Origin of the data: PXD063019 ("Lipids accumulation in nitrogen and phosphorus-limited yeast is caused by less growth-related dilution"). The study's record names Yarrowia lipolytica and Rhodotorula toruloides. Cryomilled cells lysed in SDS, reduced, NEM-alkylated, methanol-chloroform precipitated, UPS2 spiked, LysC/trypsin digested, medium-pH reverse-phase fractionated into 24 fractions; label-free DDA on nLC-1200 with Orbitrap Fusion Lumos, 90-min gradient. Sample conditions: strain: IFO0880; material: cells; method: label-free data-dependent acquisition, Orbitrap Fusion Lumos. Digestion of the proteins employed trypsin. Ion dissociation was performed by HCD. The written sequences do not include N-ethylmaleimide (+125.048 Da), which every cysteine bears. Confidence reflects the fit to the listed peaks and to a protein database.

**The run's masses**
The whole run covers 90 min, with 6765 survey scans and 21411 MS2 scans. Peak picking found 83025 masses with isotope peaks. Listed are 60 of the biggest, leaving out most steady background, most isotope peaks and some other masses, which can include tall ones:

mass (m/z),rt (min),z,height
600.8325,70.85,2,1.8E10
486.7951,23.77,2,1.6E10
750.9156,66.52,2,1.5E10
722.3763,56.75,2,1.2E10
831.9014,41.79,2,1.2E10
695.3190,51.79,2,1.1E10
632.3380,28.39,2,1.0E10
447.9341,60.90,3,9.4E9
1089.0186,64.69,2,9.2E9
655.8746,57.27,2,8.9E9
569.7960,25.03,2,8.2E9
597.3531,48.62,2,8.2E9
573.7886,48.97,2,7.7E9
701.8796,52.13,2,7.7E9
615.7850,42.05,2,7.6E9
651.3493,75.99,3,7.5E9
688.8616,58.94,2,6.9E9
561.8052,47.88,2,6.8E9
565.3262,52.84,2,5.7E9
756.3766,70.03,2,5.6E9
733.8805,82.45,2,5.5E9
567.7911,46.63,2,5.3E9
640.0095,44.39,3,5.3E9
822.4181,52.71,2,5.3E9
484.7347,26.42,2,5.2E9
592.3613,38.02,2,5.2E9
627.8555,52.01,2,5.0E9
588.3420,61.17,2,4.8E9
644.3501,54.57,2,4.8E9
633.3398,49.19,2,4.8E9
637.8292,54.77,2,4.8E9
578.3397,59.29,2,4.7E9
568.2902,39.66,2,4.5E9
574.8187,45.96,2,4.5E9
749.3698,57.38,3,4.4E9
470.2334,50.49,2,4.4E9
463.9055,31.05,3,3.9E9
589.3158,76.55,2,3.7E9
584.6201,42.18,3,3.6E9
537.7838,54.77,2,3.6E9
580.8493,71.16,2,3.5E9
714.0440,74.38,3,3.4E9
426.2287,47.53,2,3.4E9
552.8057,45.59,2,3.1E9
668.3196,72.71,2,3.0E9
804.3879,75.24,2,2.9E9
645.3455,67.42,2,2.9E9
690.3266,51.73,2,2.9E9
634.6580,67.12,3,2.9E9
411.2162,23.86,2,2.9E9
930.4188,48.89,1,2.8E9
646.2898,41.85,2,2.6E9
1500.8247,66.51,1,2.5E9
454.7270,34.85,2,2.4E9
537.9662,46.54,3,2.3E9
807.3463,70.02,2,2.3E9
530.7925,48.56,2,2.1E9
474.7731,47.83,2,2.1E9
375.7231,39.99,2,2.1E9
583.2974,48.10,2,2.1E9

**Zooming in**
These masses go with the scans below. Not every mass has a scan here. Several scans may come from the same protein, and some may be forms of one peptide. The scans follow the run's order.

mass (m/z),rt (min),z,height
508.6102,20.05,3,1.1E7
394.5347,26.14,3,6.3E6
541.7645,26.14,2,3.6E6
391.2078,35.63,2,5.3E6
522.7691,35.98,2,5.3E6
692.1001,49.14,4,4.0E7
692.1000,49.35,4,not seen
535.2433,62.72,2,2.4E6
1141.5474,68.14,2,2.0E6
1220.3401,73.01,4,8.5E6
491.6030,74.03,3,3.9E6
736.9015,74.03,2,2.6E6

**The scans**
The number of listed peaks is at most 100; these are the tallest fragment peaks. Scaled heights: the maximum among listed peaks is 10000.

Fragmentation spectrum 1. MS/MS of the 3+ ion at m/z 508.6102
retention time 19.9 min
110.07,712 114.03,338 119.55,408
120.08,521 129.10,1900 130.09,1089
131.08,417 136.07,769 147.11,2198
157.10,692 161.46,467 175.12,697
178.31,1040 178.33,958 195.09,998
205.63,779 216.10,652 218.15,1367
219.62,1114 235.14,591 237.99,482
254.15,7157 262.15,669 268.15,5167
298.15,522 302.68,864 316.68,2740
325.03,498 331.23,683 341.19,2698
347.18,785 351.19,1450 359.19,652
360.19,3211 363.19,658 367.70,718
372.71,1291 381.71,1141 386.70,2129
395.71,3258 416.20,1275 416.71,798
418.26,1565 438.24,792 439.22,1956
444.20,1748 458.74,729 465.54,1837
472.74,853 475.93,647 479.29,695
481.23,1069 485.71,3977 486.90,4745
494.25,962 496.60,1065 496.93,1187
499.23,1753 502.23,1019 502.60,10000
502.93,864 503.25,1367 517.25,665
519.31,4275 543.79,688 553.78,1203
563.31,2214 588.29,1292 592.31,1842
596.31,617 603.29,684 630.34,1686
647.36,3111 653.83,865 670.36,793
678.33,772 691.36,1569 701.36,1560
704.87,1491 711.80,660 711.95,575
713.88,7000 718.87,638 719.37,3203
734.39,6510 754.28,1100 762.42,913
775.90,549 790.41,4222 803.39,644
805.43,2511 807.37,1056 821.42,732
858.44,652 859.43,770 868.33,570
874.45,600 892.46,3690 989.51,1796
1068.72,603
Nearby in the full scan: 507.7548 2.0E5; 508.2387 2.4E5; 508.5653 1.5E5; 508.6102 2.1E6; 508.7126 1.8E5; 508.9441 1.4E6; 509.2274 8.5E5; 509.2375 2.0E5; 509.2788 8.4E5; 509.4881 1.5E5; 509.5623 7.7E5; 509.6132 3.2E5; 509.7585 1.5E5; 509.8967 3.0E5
Fragment annotation: 147.11 is y1 +K, 218.15 is y2 +A, 331.23 is y3 +L, 418.26 is y4 +S, 519.31 is y5 +T, 647.36 is y6 +Q, 734.39 is y7 +S, 367.70 is y7^2+, 805.43 is y8 +A, 892.46 is y9 +S, 989.51 is y10 +P, 592.31 is y12^2+ +PP, 670.36 is y13^2+ +R, 713.88 is y14^2+ +S, 341.19 is b3 +PSR, 438.24 is b4 +P, 219.62 is b4^2+, 268.15 is b5^2+ +P, 316.68 is b6^2+ +P, 719.37 is b7 +S, 360.19 is b7^2+, 790.41 is b8 +A, 395.71 is b8^2+, 439.22 is b9^2+ +S, 503.25 is b10^2+ +Q, 553.78 is b11^2+ +T, 653.83 is b13^2+ +SL, 129.10 is y1-H2O, 130.09 is y1-NH3, 630.34 is y6-NH3, 359.19 is y7-NH3^2+, 874.45 is y9-H2O, 704.87 is y14-H2O^2+, 701.36 is b7-H2O, 351.19 is b7-H2O^2+, 386.70 is b8-H2O^2+, 859.43 is b9-H2O, 494.25 is b10-H2O^2+, 588.29 is b12-H2O^2+, 157.10 is a2, 762.42 is a8, 502.60 is p-H2O^3+, 502.93 is p-NH3^3+, 216.10 is int(SQ)
Call: PSRPPPSASQTSLAK, secure

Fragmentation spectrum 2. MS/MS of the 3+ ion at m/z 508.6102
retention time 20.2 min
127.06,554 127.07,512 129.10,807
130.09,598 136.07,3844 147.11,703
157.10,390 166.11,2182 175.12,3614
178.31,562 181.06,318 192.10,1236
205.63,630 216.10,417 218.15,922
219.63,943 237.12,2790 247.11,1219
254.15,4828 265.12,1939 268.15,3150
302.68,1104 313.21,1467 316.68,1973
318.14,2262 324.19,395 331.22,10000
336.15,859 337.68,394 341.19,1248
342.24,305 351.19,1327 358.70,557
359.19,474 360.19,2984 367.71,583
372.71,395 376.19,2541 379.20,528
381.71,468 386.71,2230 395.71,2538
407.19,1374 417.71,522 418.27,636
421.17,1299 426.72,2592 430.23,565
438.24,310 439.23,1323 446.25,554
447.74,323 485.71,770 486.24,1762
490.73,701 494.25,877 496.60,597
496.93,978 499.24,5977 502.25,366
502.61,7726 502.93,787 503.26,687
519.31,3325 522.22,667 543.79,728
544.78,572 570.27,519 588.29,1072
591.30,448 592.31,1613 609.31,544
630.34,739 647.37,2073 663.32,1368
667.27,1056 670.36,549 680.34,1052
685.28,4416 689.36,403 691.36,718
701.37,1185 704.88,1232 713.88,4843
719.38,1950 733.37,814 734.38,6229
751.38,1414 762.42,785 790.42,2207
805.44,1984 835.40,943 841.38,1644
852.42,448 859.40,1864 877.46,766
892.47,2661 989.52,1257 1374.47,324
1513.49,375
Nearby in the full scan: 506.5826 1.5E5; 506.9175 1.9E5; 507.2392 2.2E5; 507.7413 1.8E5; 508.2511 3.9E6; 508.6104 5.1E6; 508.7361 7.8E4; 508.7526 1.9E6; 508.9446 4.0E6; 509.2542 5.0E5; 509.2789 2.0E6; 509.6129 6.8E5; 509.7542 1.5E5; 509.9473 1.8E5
Same precursor as scan 1 and at about the same time. The peaks in common include that scan's y5, y6, y7^2+, y8, y9, y10, y13^2+ and y14^2+.
Fragment annotation: 147.11 is y1 +K, 218.15 is y2 +A, 418.27 is y4 +SL, 519.31 is y5 +T, 647.37 is y6 +Q, 324.19 is y6^2+, 367.71 is y7^2+ +S, 805.44 is y8 +A, 892.47 is y9 +S, 989.52 is y10 +P, 543.79 is y11^2+ +P, 670.36 is y13^2+ +RP, 713.88 is y14^2+ +S, 341.19 is b3 +PSR, 438.24 is b4 +P, 219.63 is b4^2+, 268.15 is b5^2+ +P, 316.68 is b6^2+ +P, 719.38 is b7 +S, 360.19 is b7^2+, 790.42 is b8 +A, 395.71 is b8^2+, 877.46 is b9 +S, 439.23 is b9^2+, 503.26 is b10^2+ +Q, 689.36 is b14^2+, 129.10 is y1-H2O, 130.09 is y1-NH3, 630.34 is y6-NH3, 358.70 is y7-H2O^2+, 359.19 is y7-NH3^2+, 704.88 is y14-H2O^2+, 701.37 is b7-H2O, 351.19 is b7-H2O^2+, 386.71 is b8-H2O^2+, 430.23 is b9-H2O^2+, 494.25 is b10-H2O^2+, 544.78 is b11-H2O^2+, 588.29 is b12-H2O^2+, 680.34 is b14-H2O^2+, 157.10 is a2, 502.61 is p-H2O^3+, 502.93 is p-NH3^3+, 216.10 is int(SQ), 379.20 is int(PPPS)
Call: PSRPPPSASQTSLAK, secure

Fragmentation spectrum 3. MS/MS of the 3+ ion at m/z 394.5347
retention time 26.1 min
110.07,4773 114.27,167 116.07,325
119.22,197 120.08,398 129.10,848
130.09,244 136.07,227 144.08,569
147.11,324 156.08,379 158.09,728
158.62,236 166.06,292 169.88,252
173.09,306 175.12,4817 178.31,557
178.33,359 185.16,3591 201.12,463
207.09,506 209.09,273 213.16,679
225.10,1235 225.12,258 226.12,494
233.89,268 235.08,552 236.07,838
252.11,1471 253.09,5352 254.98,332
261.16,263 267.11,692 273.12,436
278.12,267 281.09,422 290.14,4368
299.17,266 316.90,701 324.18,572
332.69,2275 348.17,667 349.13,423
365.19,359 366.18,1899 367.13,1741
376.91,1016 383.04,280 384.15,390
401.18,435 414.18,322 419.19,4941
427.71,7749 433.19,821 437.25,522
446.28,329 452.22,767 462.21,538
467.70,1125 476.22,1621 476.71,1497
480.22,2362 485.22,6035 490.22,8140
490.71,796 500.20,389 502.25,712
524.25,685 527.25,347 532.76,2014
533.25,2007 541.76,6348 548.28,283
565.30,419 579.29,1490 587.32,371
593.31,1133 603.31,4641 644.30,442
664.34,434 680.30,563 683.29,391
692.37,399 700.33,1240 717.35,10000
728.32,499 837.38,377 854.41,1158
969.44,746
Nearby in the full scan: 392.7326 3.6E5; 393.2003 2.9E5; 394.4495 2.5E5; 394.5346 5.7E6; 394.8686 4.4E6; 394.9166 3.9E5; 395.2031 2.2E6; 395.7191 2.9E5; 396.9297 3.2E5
Fragment annotation: 175.12 is y1 +R, 290.14 is y2 +D, 419.19 is y3 +E, 490.22 is y4 +A, 603.31 is y5 +L, 717.35 is y6 +N, 854.41 is y7 +H, 427.71 is y7^2+, 969.44 is y8 +D, 485.22 is y8^2+, 541.76 is y9^2+ +L, 213.16 is b2 +VL, 579.29 is b5 +DHN, 692.37 is b6 +L, 158.09 is y1-NH3, 273.12 is y2-NH3, 401.18 is y3-H2O, 700.33 is y6-NH3, 837.38 is y7-NH3, 476.22 is y8-H2O^2+, 476.71 is y8-NH3^2+, 532.76 is y9-H2O^2+, 533.25 is y9-NH3^2+, 185.16 is a2, 225.10 is int(DH-CO), 252.11 is int(HN), 253.09 is int(DH), 299.17 is int(NLA), 365.19 is int(HNL), 366.18 is int(LDH), 367.13 is int(DHN), 480.22 is int(LDHN), 110.07 is imm(H)
Call: VLDHNLAEDR, secure

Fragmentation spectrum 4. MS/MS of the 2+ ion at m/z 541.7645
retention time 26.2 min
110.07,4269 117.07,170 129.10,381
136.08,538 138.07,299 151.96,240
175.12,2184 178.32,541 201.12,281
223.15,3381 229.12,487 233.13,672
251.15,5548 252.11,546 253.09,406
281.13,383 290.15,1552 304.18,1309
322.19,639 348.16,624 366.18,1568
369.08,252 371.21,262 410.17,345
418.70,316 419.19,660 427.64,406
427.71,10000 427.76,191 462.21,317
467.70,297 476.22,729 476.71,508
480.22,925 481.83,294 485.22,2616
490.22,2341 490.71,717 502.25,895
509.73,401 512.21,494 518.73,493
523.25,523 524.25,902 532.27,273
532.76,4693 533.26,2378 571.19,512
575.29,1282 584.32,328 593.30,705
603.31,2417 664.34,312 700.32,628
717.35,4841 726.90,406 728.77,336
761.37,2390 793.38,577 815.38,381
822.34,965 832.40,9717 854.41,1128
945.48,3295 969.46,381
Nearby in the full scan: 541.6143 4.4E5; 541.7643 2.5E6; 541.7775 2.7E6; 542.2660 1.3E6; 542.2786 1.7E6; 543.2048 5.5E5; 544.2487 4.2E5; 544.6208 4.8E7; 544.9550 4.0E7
Relative to scan 3, this peptide measures about 99.07 Da lighter. The two peak together, so the shorter may have broken off the longer in the ion source. Recurring here: that scan's y2, y3, y4, y5, y6, y7, y7^2+ and y8^2+. Shifted by that mass: that scan's b5 to 480.22 (b4 here), b6 to 593.30 (b5 here).
Fragment annotation: 175.12 is y1 +R, 290.15 is y2 +D, 419.19 is y3 +E, 490.22 is y4 +A, 603.31 is y5 +L, 717.35 is y6 +N, 854.41 is y7 +H, 427.71 is y7^2+, 485.22 is y8^2+ +D, 229.12 is b2 +LD, 366.18 is b3 +H, 480.22 is b4 +N, 593.30 is b5 +L, 664.34 is b6 +A, 793.38 is b7 +E, 700.32 is y6-NH3, 418.70 is y7-H2O^2+, 476.22 is y8-H2O^2+, 476.71 is y8-NH3^2+, 348.16 is b3-H2O, 462.21 is b4-H2O, 575.29 is b5-H2O, 201.12 is a2, 532.76 is p-H2O^2+, 533.26 is p-NH3^2+, 252.11 is int(HN), 253.09 is int(DH), 110.07 is imm(H)
Call: LDHNLAEDR, secure

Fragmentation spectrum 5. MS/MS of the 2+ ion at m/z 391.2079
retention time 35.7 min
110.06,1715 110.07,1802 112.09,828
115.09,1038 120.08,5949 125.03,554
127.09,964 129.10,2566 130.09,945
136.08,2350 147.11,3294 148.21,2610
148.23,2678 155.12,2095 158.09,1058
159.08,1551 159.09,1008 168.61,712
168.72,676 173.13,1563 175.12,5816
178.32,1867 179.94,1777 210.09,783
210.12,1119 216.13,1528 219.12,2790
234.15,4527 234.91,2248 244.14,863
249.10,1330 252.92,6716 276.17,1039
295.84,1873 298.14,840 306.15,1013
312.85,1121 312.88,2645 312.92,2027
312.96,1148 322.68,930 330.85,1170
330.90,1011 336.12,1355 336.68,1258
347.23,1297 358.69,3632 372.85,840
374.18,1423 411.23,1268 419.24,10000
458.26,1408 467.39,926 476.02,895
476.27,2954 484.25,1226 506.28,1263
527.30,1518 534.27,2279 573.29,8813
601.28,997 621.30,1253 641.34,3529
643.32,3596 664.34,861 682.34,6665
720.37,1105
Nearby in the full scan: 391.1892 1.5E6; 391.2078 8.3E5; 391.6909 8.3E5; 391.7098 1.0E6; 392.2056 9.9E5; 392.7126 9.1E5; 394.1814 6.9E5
Fragment annotation: no assignments
Call: unassigned

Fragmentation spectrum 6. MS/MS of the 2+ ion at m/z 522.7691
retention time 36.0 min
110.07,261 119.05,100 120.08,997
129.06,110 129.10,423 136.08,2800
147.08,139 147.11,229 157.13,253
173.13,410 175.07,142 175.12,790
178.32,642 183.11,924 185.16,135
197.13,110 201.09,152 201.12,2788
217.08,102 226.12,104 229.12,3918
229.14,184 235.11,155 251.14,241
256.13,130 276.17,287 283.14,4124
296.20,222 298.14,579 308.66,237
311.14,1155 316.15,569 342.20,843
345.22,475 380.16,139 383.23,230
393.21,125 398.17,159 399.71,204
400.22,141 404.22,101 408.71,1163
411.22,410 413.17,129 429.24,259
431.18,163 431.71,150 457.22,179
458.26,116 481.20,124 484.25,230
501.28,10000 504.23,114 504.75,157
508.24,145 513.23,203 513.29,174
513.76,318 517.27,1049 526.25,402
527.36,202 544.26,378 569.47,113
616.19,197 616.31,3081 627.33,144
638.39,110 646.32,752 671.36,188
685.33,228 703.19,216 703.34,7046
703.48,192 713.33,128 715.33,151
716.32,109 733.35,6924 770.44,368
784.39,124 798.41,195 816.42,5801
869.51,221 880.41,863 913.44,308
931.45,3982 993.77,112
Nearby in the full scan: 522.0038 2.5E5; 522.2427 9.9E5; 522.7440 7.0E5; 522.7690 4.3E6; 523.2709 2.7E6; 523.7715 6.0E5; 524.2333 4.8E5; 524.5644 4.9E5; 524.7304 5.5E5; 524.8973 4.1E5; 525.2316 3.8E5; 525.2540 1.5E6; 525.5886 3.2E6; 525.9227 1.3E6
Fragment annotation: 175.12 is y1 +R, 276.17 is y2 +T, 501.28 is y4 +PQ, 251.14 is y4^2+, 616.31 is y5 +D, 308.66 is y5^2+, 703.34 is y6 +S, 816.42 is y7 +L, 408.71 is y7^2+, 931.45 is y8 +D, 229.12 is b2 +LD, 342.20 is b3 +L, 429.24 is b4 +S, 544.26 is b5 +D, 484.25 is y4-NH3, 685.33 is y6-H2O, 798.41 is y7-H2O, 399.71 is y7-H2O^2+, 913.44 is y8-H2O, 457.22 is y8-H2O^2+, 411.22 is b4-H2O, 526.25 is b5-H2O, 201.12 is a2, 513.76 is p-H2O^2+, 226.12 is int(PQ), 298.14 is int(DLS-H2O), 316.15 is int(DLS), 431.18 is int(DLSD)
Call: LDLSDPQTR, secure
Probable co-eluting peptide: YFSEGDAVR [z=2] - 311.14 is b2, 345.22 is y3, 398.17 is b3, 517.27 is y5, 646.32 is y6, 733.35 is y7, 880.41 is y8

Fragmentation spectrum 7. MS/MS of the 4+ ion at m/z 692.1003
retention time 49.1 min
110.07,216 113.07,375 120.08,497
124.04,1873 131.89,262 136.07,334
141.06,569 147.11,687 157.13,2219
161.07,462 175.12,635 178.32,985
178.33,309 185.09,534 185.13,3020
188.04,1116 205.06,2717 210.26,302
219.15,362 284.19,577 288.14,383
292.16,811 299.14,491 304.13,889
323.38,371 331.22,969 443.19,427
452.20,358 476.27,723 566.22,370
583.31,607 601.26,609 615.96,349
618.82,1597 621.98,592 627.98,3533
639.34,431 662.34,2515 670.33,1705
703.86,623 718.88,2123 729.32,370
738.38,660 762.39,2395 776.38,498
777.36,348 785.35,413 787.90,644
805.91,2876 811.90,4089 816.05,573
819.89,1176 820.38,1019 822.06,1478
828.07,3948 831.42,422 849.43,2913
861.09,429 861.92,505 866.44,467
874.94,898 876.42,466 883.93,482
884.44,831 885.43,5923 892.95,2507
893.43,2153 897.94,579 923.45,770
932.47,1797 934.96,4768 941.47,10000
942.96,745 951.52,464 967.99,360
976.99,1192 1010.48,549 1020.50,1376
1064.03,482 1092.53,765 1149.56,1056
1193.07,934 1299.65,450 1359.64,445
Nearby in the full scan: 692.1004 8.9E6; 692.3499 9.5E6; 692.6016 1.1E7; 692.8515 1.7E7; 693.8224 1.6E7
Fragment annotation: 175.12 is y1 +R, 331.22 is y2 +R, 292.16 is y4^2+ +HD, 618.82 is y10^2+, 662.34 is y11^2+ +S, 718.88 is y12^2+ +I, 762.39 is y13^2+ +S, 805.91 is y14^2+ +S, 849.43 is y15^2+ +S, 892.95 is y16^2+ +S, 941.47 is y17^2+ +P, 627.98 is y17^3+, 976.99 is y18^2+ +A, 1020.50 is y19^2+ +S, 1064.03 is y20^2+ +S, 1092.53 is y21^2+ +G, 1149.56 is y22^2+ +N, 1193.07 is y23^2+ +S, 828.07 is y24^3+ +P, 861.09 is y25^3+ +V, 185.13 is b2 +AL, 284.19 is b3 +V, 639.34 is b7, 884.44 is b10 +SSA, 883.93 is y16-H2O^2+, 932.47 is y17-H2O^2+, 967.99 is y18-H2O^2+, 866.44 is b10-H2O, 157.13 is a2, 185.09 is int(PS), 299.14 is int(PSN), 443.19 is int(PSNGS), 110.07 is imm(H)
Call: ALVPSNGSSAPSSSSISPQIVTDHDRR, secure

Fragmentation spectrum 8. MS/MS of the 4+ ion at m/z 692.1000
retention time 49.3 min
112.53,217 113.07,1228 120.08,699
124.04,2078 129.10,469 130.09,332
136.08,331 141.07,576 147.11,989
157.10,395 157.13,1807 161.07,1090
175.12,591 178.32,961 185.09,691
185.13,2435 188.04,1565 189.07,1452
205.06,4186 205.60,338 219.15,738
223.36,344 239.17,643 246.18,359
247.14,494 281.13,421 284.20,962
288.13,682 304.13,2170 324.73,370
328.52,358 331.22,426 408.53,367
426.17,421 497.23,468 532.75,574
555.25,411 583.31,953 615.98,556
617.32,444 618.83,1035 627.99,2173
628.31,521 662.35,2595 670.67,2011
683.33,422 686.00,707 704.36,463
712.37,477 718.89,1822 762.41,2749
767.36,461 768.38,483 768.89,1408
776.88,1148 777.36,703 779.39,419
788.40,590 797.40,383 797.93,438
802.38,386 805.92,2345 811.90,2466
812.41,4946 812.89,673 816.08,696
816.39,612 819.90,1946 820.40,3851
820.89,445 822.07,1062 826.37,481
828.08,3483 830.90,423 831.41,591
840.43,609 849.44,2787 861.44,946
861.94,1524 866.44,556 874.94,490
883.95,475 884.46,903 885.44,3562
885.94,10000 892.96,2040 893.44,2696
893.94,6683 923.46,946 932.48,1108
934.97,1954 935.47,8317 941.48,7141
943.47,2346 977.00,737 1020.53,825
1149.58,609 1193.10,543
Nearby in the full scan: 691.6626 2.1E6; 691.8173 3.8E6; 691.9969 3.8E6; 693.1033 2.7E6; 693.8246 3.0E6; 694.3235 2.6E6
Same precursor as scan 7 and at about the same time. Shared peaks include that scan's y14^2+, y15^2+, y16^2+, y17^2+, y17^3+, y18^2+, y22^2+ and y24^3+.
Fragment annotation: 175.12 is y1 +R, 331.22 is y2 +R, 583.31 is y4 +HD, 618.83 is y10^2+, 662.35 is y11^2+ +S, 718.89 is y12^2+ +I, 762.41 is y13^2+ +S, 805.92 is y14^2+ +S, 849.44 is y15^2+ +S, 892.96 is y16^2+ +S, 941.48 is y17^2+ +P, 627.99 is y17^3+, 977.00 is y18^2+ +A, 1020.53 is y19^2+ +S, 1149.58 is y22^2+ +NGS, 1193.10 is y23^2+ +S, 828.08 is y24^3+ +P, 185.13 is b2 +AL, 284.20 is b3 +V, 884.46 is b10, 797.40 is y14-NH3^2+, 840.43 is y15-H2O^2+, 883.95 is y16-H2O^2+, 932.48 is y17-H2O^2+, 866.44 is b10-H2O, 157.13 is a2
Call: ALVPSNGSSAPSSSSISPQIVTDHDRR, secure

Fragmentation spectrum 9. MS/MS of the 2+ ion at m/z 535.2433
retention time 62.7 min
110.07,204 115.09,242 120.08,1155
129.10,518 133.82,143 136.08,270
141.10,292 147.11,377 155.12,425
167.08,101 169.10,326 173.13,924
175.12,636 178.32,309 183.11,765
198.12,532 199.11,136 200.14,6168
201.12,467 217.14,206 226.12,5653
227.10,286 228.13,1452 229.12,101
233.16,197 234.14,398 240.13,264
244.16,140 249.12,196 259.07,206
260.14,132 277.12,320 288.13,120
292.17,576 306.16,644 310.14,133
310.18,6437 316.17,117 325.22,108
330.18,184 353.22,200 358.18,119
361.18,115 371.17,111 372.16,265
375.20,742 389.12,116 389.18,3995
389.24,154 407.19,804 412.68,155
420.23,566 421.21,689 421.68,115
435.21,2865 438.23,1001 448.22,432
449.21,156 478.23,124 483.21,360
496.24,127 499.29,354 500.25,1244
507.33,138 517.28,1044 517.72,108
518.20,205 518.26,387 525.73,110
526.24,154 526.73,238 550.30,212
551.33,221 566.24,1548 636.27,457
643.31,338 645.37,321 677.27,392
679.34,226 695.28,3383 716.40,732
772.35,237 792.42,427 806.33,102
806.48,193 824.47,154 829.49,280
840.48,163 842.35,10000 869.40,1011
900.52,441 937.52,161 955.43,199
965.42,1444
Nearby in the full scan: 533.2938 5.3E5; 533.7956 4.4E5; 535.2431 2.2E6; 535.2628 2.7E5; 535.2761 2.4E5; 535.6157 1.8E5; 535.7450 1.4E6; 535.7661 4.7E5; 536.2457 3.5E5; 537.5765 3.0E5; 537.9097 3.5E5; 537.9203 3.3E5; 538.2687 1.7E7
Fragment annotation: 175.12 is y1 +R, 306.16 is y2 +M, 435.21 is y3 +E, 566.24 is y4 +M, 695.28 is y5 +E, 842.35 is y6 +F, 421.68 is y6^2+, 478.23 is y7^2+ +L, 228.13 is b2 +NL, 375.20 is b3 +F, 677.27 is y5-H2O, 412.68 is y6-H2O^2+, 358.18 is b3-NH3, 200.14 is a2, 526.24 is p-H2O^2+, 526.73 is p-NH3^2+, 249.12 is int(FE-CO), 277.12 is int(FE), 120.08 is imm(F)
Call: NLFEMEMR, secure

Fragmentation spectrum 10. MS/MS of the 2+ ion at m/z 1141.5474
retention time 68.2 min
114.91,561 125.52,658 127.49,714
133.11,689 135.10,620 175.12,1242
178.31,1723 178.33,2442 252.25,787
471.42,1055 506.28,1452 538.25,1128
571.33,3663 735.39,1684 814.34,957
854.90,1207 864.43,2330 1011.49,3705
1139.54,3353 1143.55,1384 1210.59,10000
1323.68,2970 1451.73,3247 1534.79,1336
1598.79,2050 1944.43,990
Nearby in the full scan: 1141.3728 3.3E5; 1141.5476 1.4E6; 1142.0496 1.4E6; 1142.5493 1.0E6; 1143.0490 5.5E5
Fragment annotation: 175.12 is y1 +R, 506.28 is y4 +SLM, 735.39 is y6 +TQ, 864.43 is y7 +E, 1011.49 is y8 +F, 1139.54 is y9 +Q, 1210.59 is y10 +A, 1323.68 is y11 +I, 1451.73 is y12 +Q, 1598.79 is y13 +M[+15.9949], 1143.55 is b11, 854.90 is y14-H2O^2+, 814.34 is b8-NH3
Call: AAGDLQQM[+15.9949]QIAQFETQSLMR, secure

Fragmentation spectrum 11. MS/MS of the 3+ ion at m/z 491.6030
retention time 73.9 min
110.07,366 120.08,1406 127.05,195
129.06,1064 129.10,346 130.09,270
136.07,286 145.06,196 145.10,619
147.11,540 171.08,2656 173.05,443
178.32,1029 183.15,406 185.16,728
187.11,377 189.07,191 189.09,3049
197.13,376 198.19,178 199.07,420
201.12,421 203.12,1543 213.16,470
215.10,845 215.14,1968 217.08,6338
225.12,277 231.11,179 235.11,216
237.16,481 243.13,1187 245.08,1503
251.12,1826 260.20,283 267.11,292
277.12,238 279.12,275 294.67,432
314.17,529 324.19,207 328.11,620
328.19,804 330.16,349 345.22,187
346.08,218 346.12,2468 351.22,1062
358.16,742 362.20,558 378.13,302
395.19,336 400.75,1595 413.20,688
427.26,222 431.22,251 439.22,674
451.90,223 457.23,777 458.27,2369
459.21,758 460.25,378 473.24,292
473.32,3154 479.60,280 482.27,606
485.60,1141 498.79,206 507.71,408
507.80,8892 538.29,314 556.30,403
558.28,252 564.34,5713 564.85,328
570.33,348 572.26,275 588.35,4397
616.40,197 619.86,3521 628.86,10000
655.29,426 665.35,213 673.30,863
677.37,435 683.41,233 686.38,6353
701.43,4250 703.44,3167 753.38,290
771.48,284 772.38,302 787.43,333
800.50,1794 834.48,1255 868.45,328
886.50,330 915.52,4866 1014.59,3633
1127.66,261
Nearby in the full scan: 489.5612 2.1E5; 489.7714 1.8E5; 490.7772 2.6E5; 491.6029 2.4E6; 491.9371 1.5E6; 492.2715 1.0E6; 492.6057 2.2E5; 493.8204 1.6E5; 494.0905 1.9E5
Fragment annotation: 147.11 is y1 +K, 473.32 is y4 +GLR, 237.16 is y4^2+, 588.35 is y5 +D, 294.67 is y5^2+, 701.43 is y6 +L, 351.22 is y6^2+, 800.50 is y7 +V, 400.75 is y7^2+, 915.52 is y8 +D, 458.27 is y8^2+, 1014.59 is y9 +V, 507.80 is y9^2+, 564.34 is y10^2+ +I, 628.86 is y11^2+ +E, 686.38 is y12^2+ +D, 217.08 is b2 +TD, 346.12 is b3 +E, 459.21 is b4 +I, 558.28 is b5 +V, 673.30 is b6 +D, 129.10 is y1-H2O, 130.09 is y1-NH3, 570.33 is y5-H2O, 498.79 is y9-H2O^2+, 619.86 is y11-H2O^2+, 677.37 is y12-H2O^2+, 199.07 is b2-H2O, 328.11 is b3-H2O, 655.29 is b6-H2O, 189.09 is a2, 431.22 is a4, 485.60 is p-H2O^3+, 145.06 is int(DG-CO), 173.05 is int(DG), 185.16 is int(IV-CO), 187.11 is int(VD-CO), 213.16 is int(IV), 215.10 is int(VD), 215.14 is int(EI-CO), 225.12 is int(EI-H2O), 243.13 is int(EI), 245.08 is int(DE), 314.17 is int(VDV), 328.19 is int(IVD), 358.16 is int(DEI), 457.23 is int(DEIV)
Call: TDEIVDVLDGLRK, secure

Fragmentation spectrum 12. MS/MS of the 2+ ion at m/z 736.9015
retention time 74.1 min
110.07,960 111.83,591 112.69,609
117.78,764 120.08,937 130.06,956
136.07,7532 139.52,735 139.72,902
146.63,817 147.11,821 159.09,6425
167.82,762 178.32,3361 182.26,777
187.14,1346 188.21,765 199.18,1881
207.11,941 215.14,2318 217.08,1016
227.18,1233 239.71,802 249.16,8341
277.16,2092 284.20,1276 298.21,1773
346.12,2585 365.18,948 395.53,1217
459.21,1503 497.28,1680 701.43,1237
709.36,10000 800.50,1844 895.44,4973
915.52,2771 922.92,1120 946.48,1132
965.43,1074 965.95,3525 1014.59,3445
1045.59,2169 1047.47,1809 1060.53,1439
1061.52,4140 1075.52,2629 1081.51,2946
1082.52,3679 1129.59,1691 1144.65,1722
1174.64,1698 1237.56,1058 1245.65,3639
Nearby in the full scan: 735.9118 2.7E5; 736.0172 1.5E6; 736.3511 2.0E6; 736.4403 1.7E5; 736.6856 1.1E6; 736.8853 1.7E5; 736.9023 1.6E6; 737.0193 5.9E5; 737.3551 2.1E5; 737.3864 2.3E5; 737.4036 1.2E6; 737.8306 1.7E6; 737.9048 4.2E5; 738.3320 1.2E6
The same neutral mass as scan 11, in a different charge state and at about the same time. Shared peaks include scan 11's b2, b3, b4, y1, y6, y7, y8 and y9.
Fragment annotation: 147.11 is y1 +K, 701.43 is y6, 800.50 is y7 +V, 915.52 is y8 +D, 1014.59 is y9 +V, 217.08 is b2 +TD, 346.12 is b3 +E, 459.21 is b4 +I
Call: TDEIVDVLDGLRK, probable

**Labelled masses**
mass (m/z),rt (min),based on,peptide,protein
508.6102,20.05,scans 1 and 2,PSRPPPSASQTSLAK,STE/STE11 protein kinase (A0A0K3C431)
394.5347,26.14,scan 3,VLDHNLAEDR,STE/STE11 protein kinase (A0A0K3C431)
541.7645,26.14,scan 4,LDHNLAEDR,STE/STE11 protein kinase (A0A0K3C431)
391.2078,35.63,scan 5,unknown,-
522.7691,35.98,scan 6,LDLSDPQTR,BY PROTMAP: gi|342320207|gb|EGU12149.1| putative Microtubule-associated protein [Rhodotorula glutinis ATCC 204091] (A0A0K3CMW8)
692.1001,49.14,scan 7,ALVPSNGSSAPSSSSISPQIVTDHDRR,BY PROTMAP: gi|342320207|gb|EGU12149.1| putative Microtubule-associated protein [Rhodotorula glutinis ATCC 204091] (A0A0K3CMW8)
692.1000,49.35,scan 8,ALVPSNGSSAPSSSSISPQIVTDHDRR,BY PROTMAP: gi|342320207|gb|EGU12149.1| putative Microtubule-associated protein [Rhodotorula glutinis ATCC 204091] (A0A0K3CMW8)
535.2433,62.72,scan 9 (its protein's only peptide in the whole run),NLFEMEMR,Proteophosphoglycan ppg4 (A0A0K3CGD1) (rests on one peptide)
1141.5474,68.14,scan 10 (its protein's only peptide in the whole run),AAGDLQQM[+15.9949]QIAQFETQSLMR,60Kd inner membrane protein-domain containing protein (A0A0K3CL17) (rests on one peptide)
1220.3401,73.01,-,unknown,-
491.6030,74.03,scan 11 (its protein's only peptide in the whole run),TDEIVDVLDGLRK,Prefoldin subunit 4 (A0A0K3C817) (rests on one peptide)
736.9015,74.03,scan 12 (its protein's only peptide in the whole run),TDEIVDVLDGLRK,Prefoldin subunit 4 (A0A0K3C817) (rests on one peptide)

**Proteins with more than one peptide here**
- Scans 1, 2, 3 and 4: 3 peptides of STE/STE11 protein kinase (FGENESH: predicted gene_1.175, A0A0K3C431). These scans cover residues 2-16 and 1012-1021 of its 1427 residues.
- Scans 6, 7 and 8: 2 peptides of BY PROTMAP: gi|342320207|gb|EGU12149.1| putative Microtubule-associated protein [Rhodotorula glutinis ATCC 204091] (FGENESH: predicted gene_11.157, A0A0K3CMW8). These scans cover residues 468-494 and 932-940 of its 1114 residues.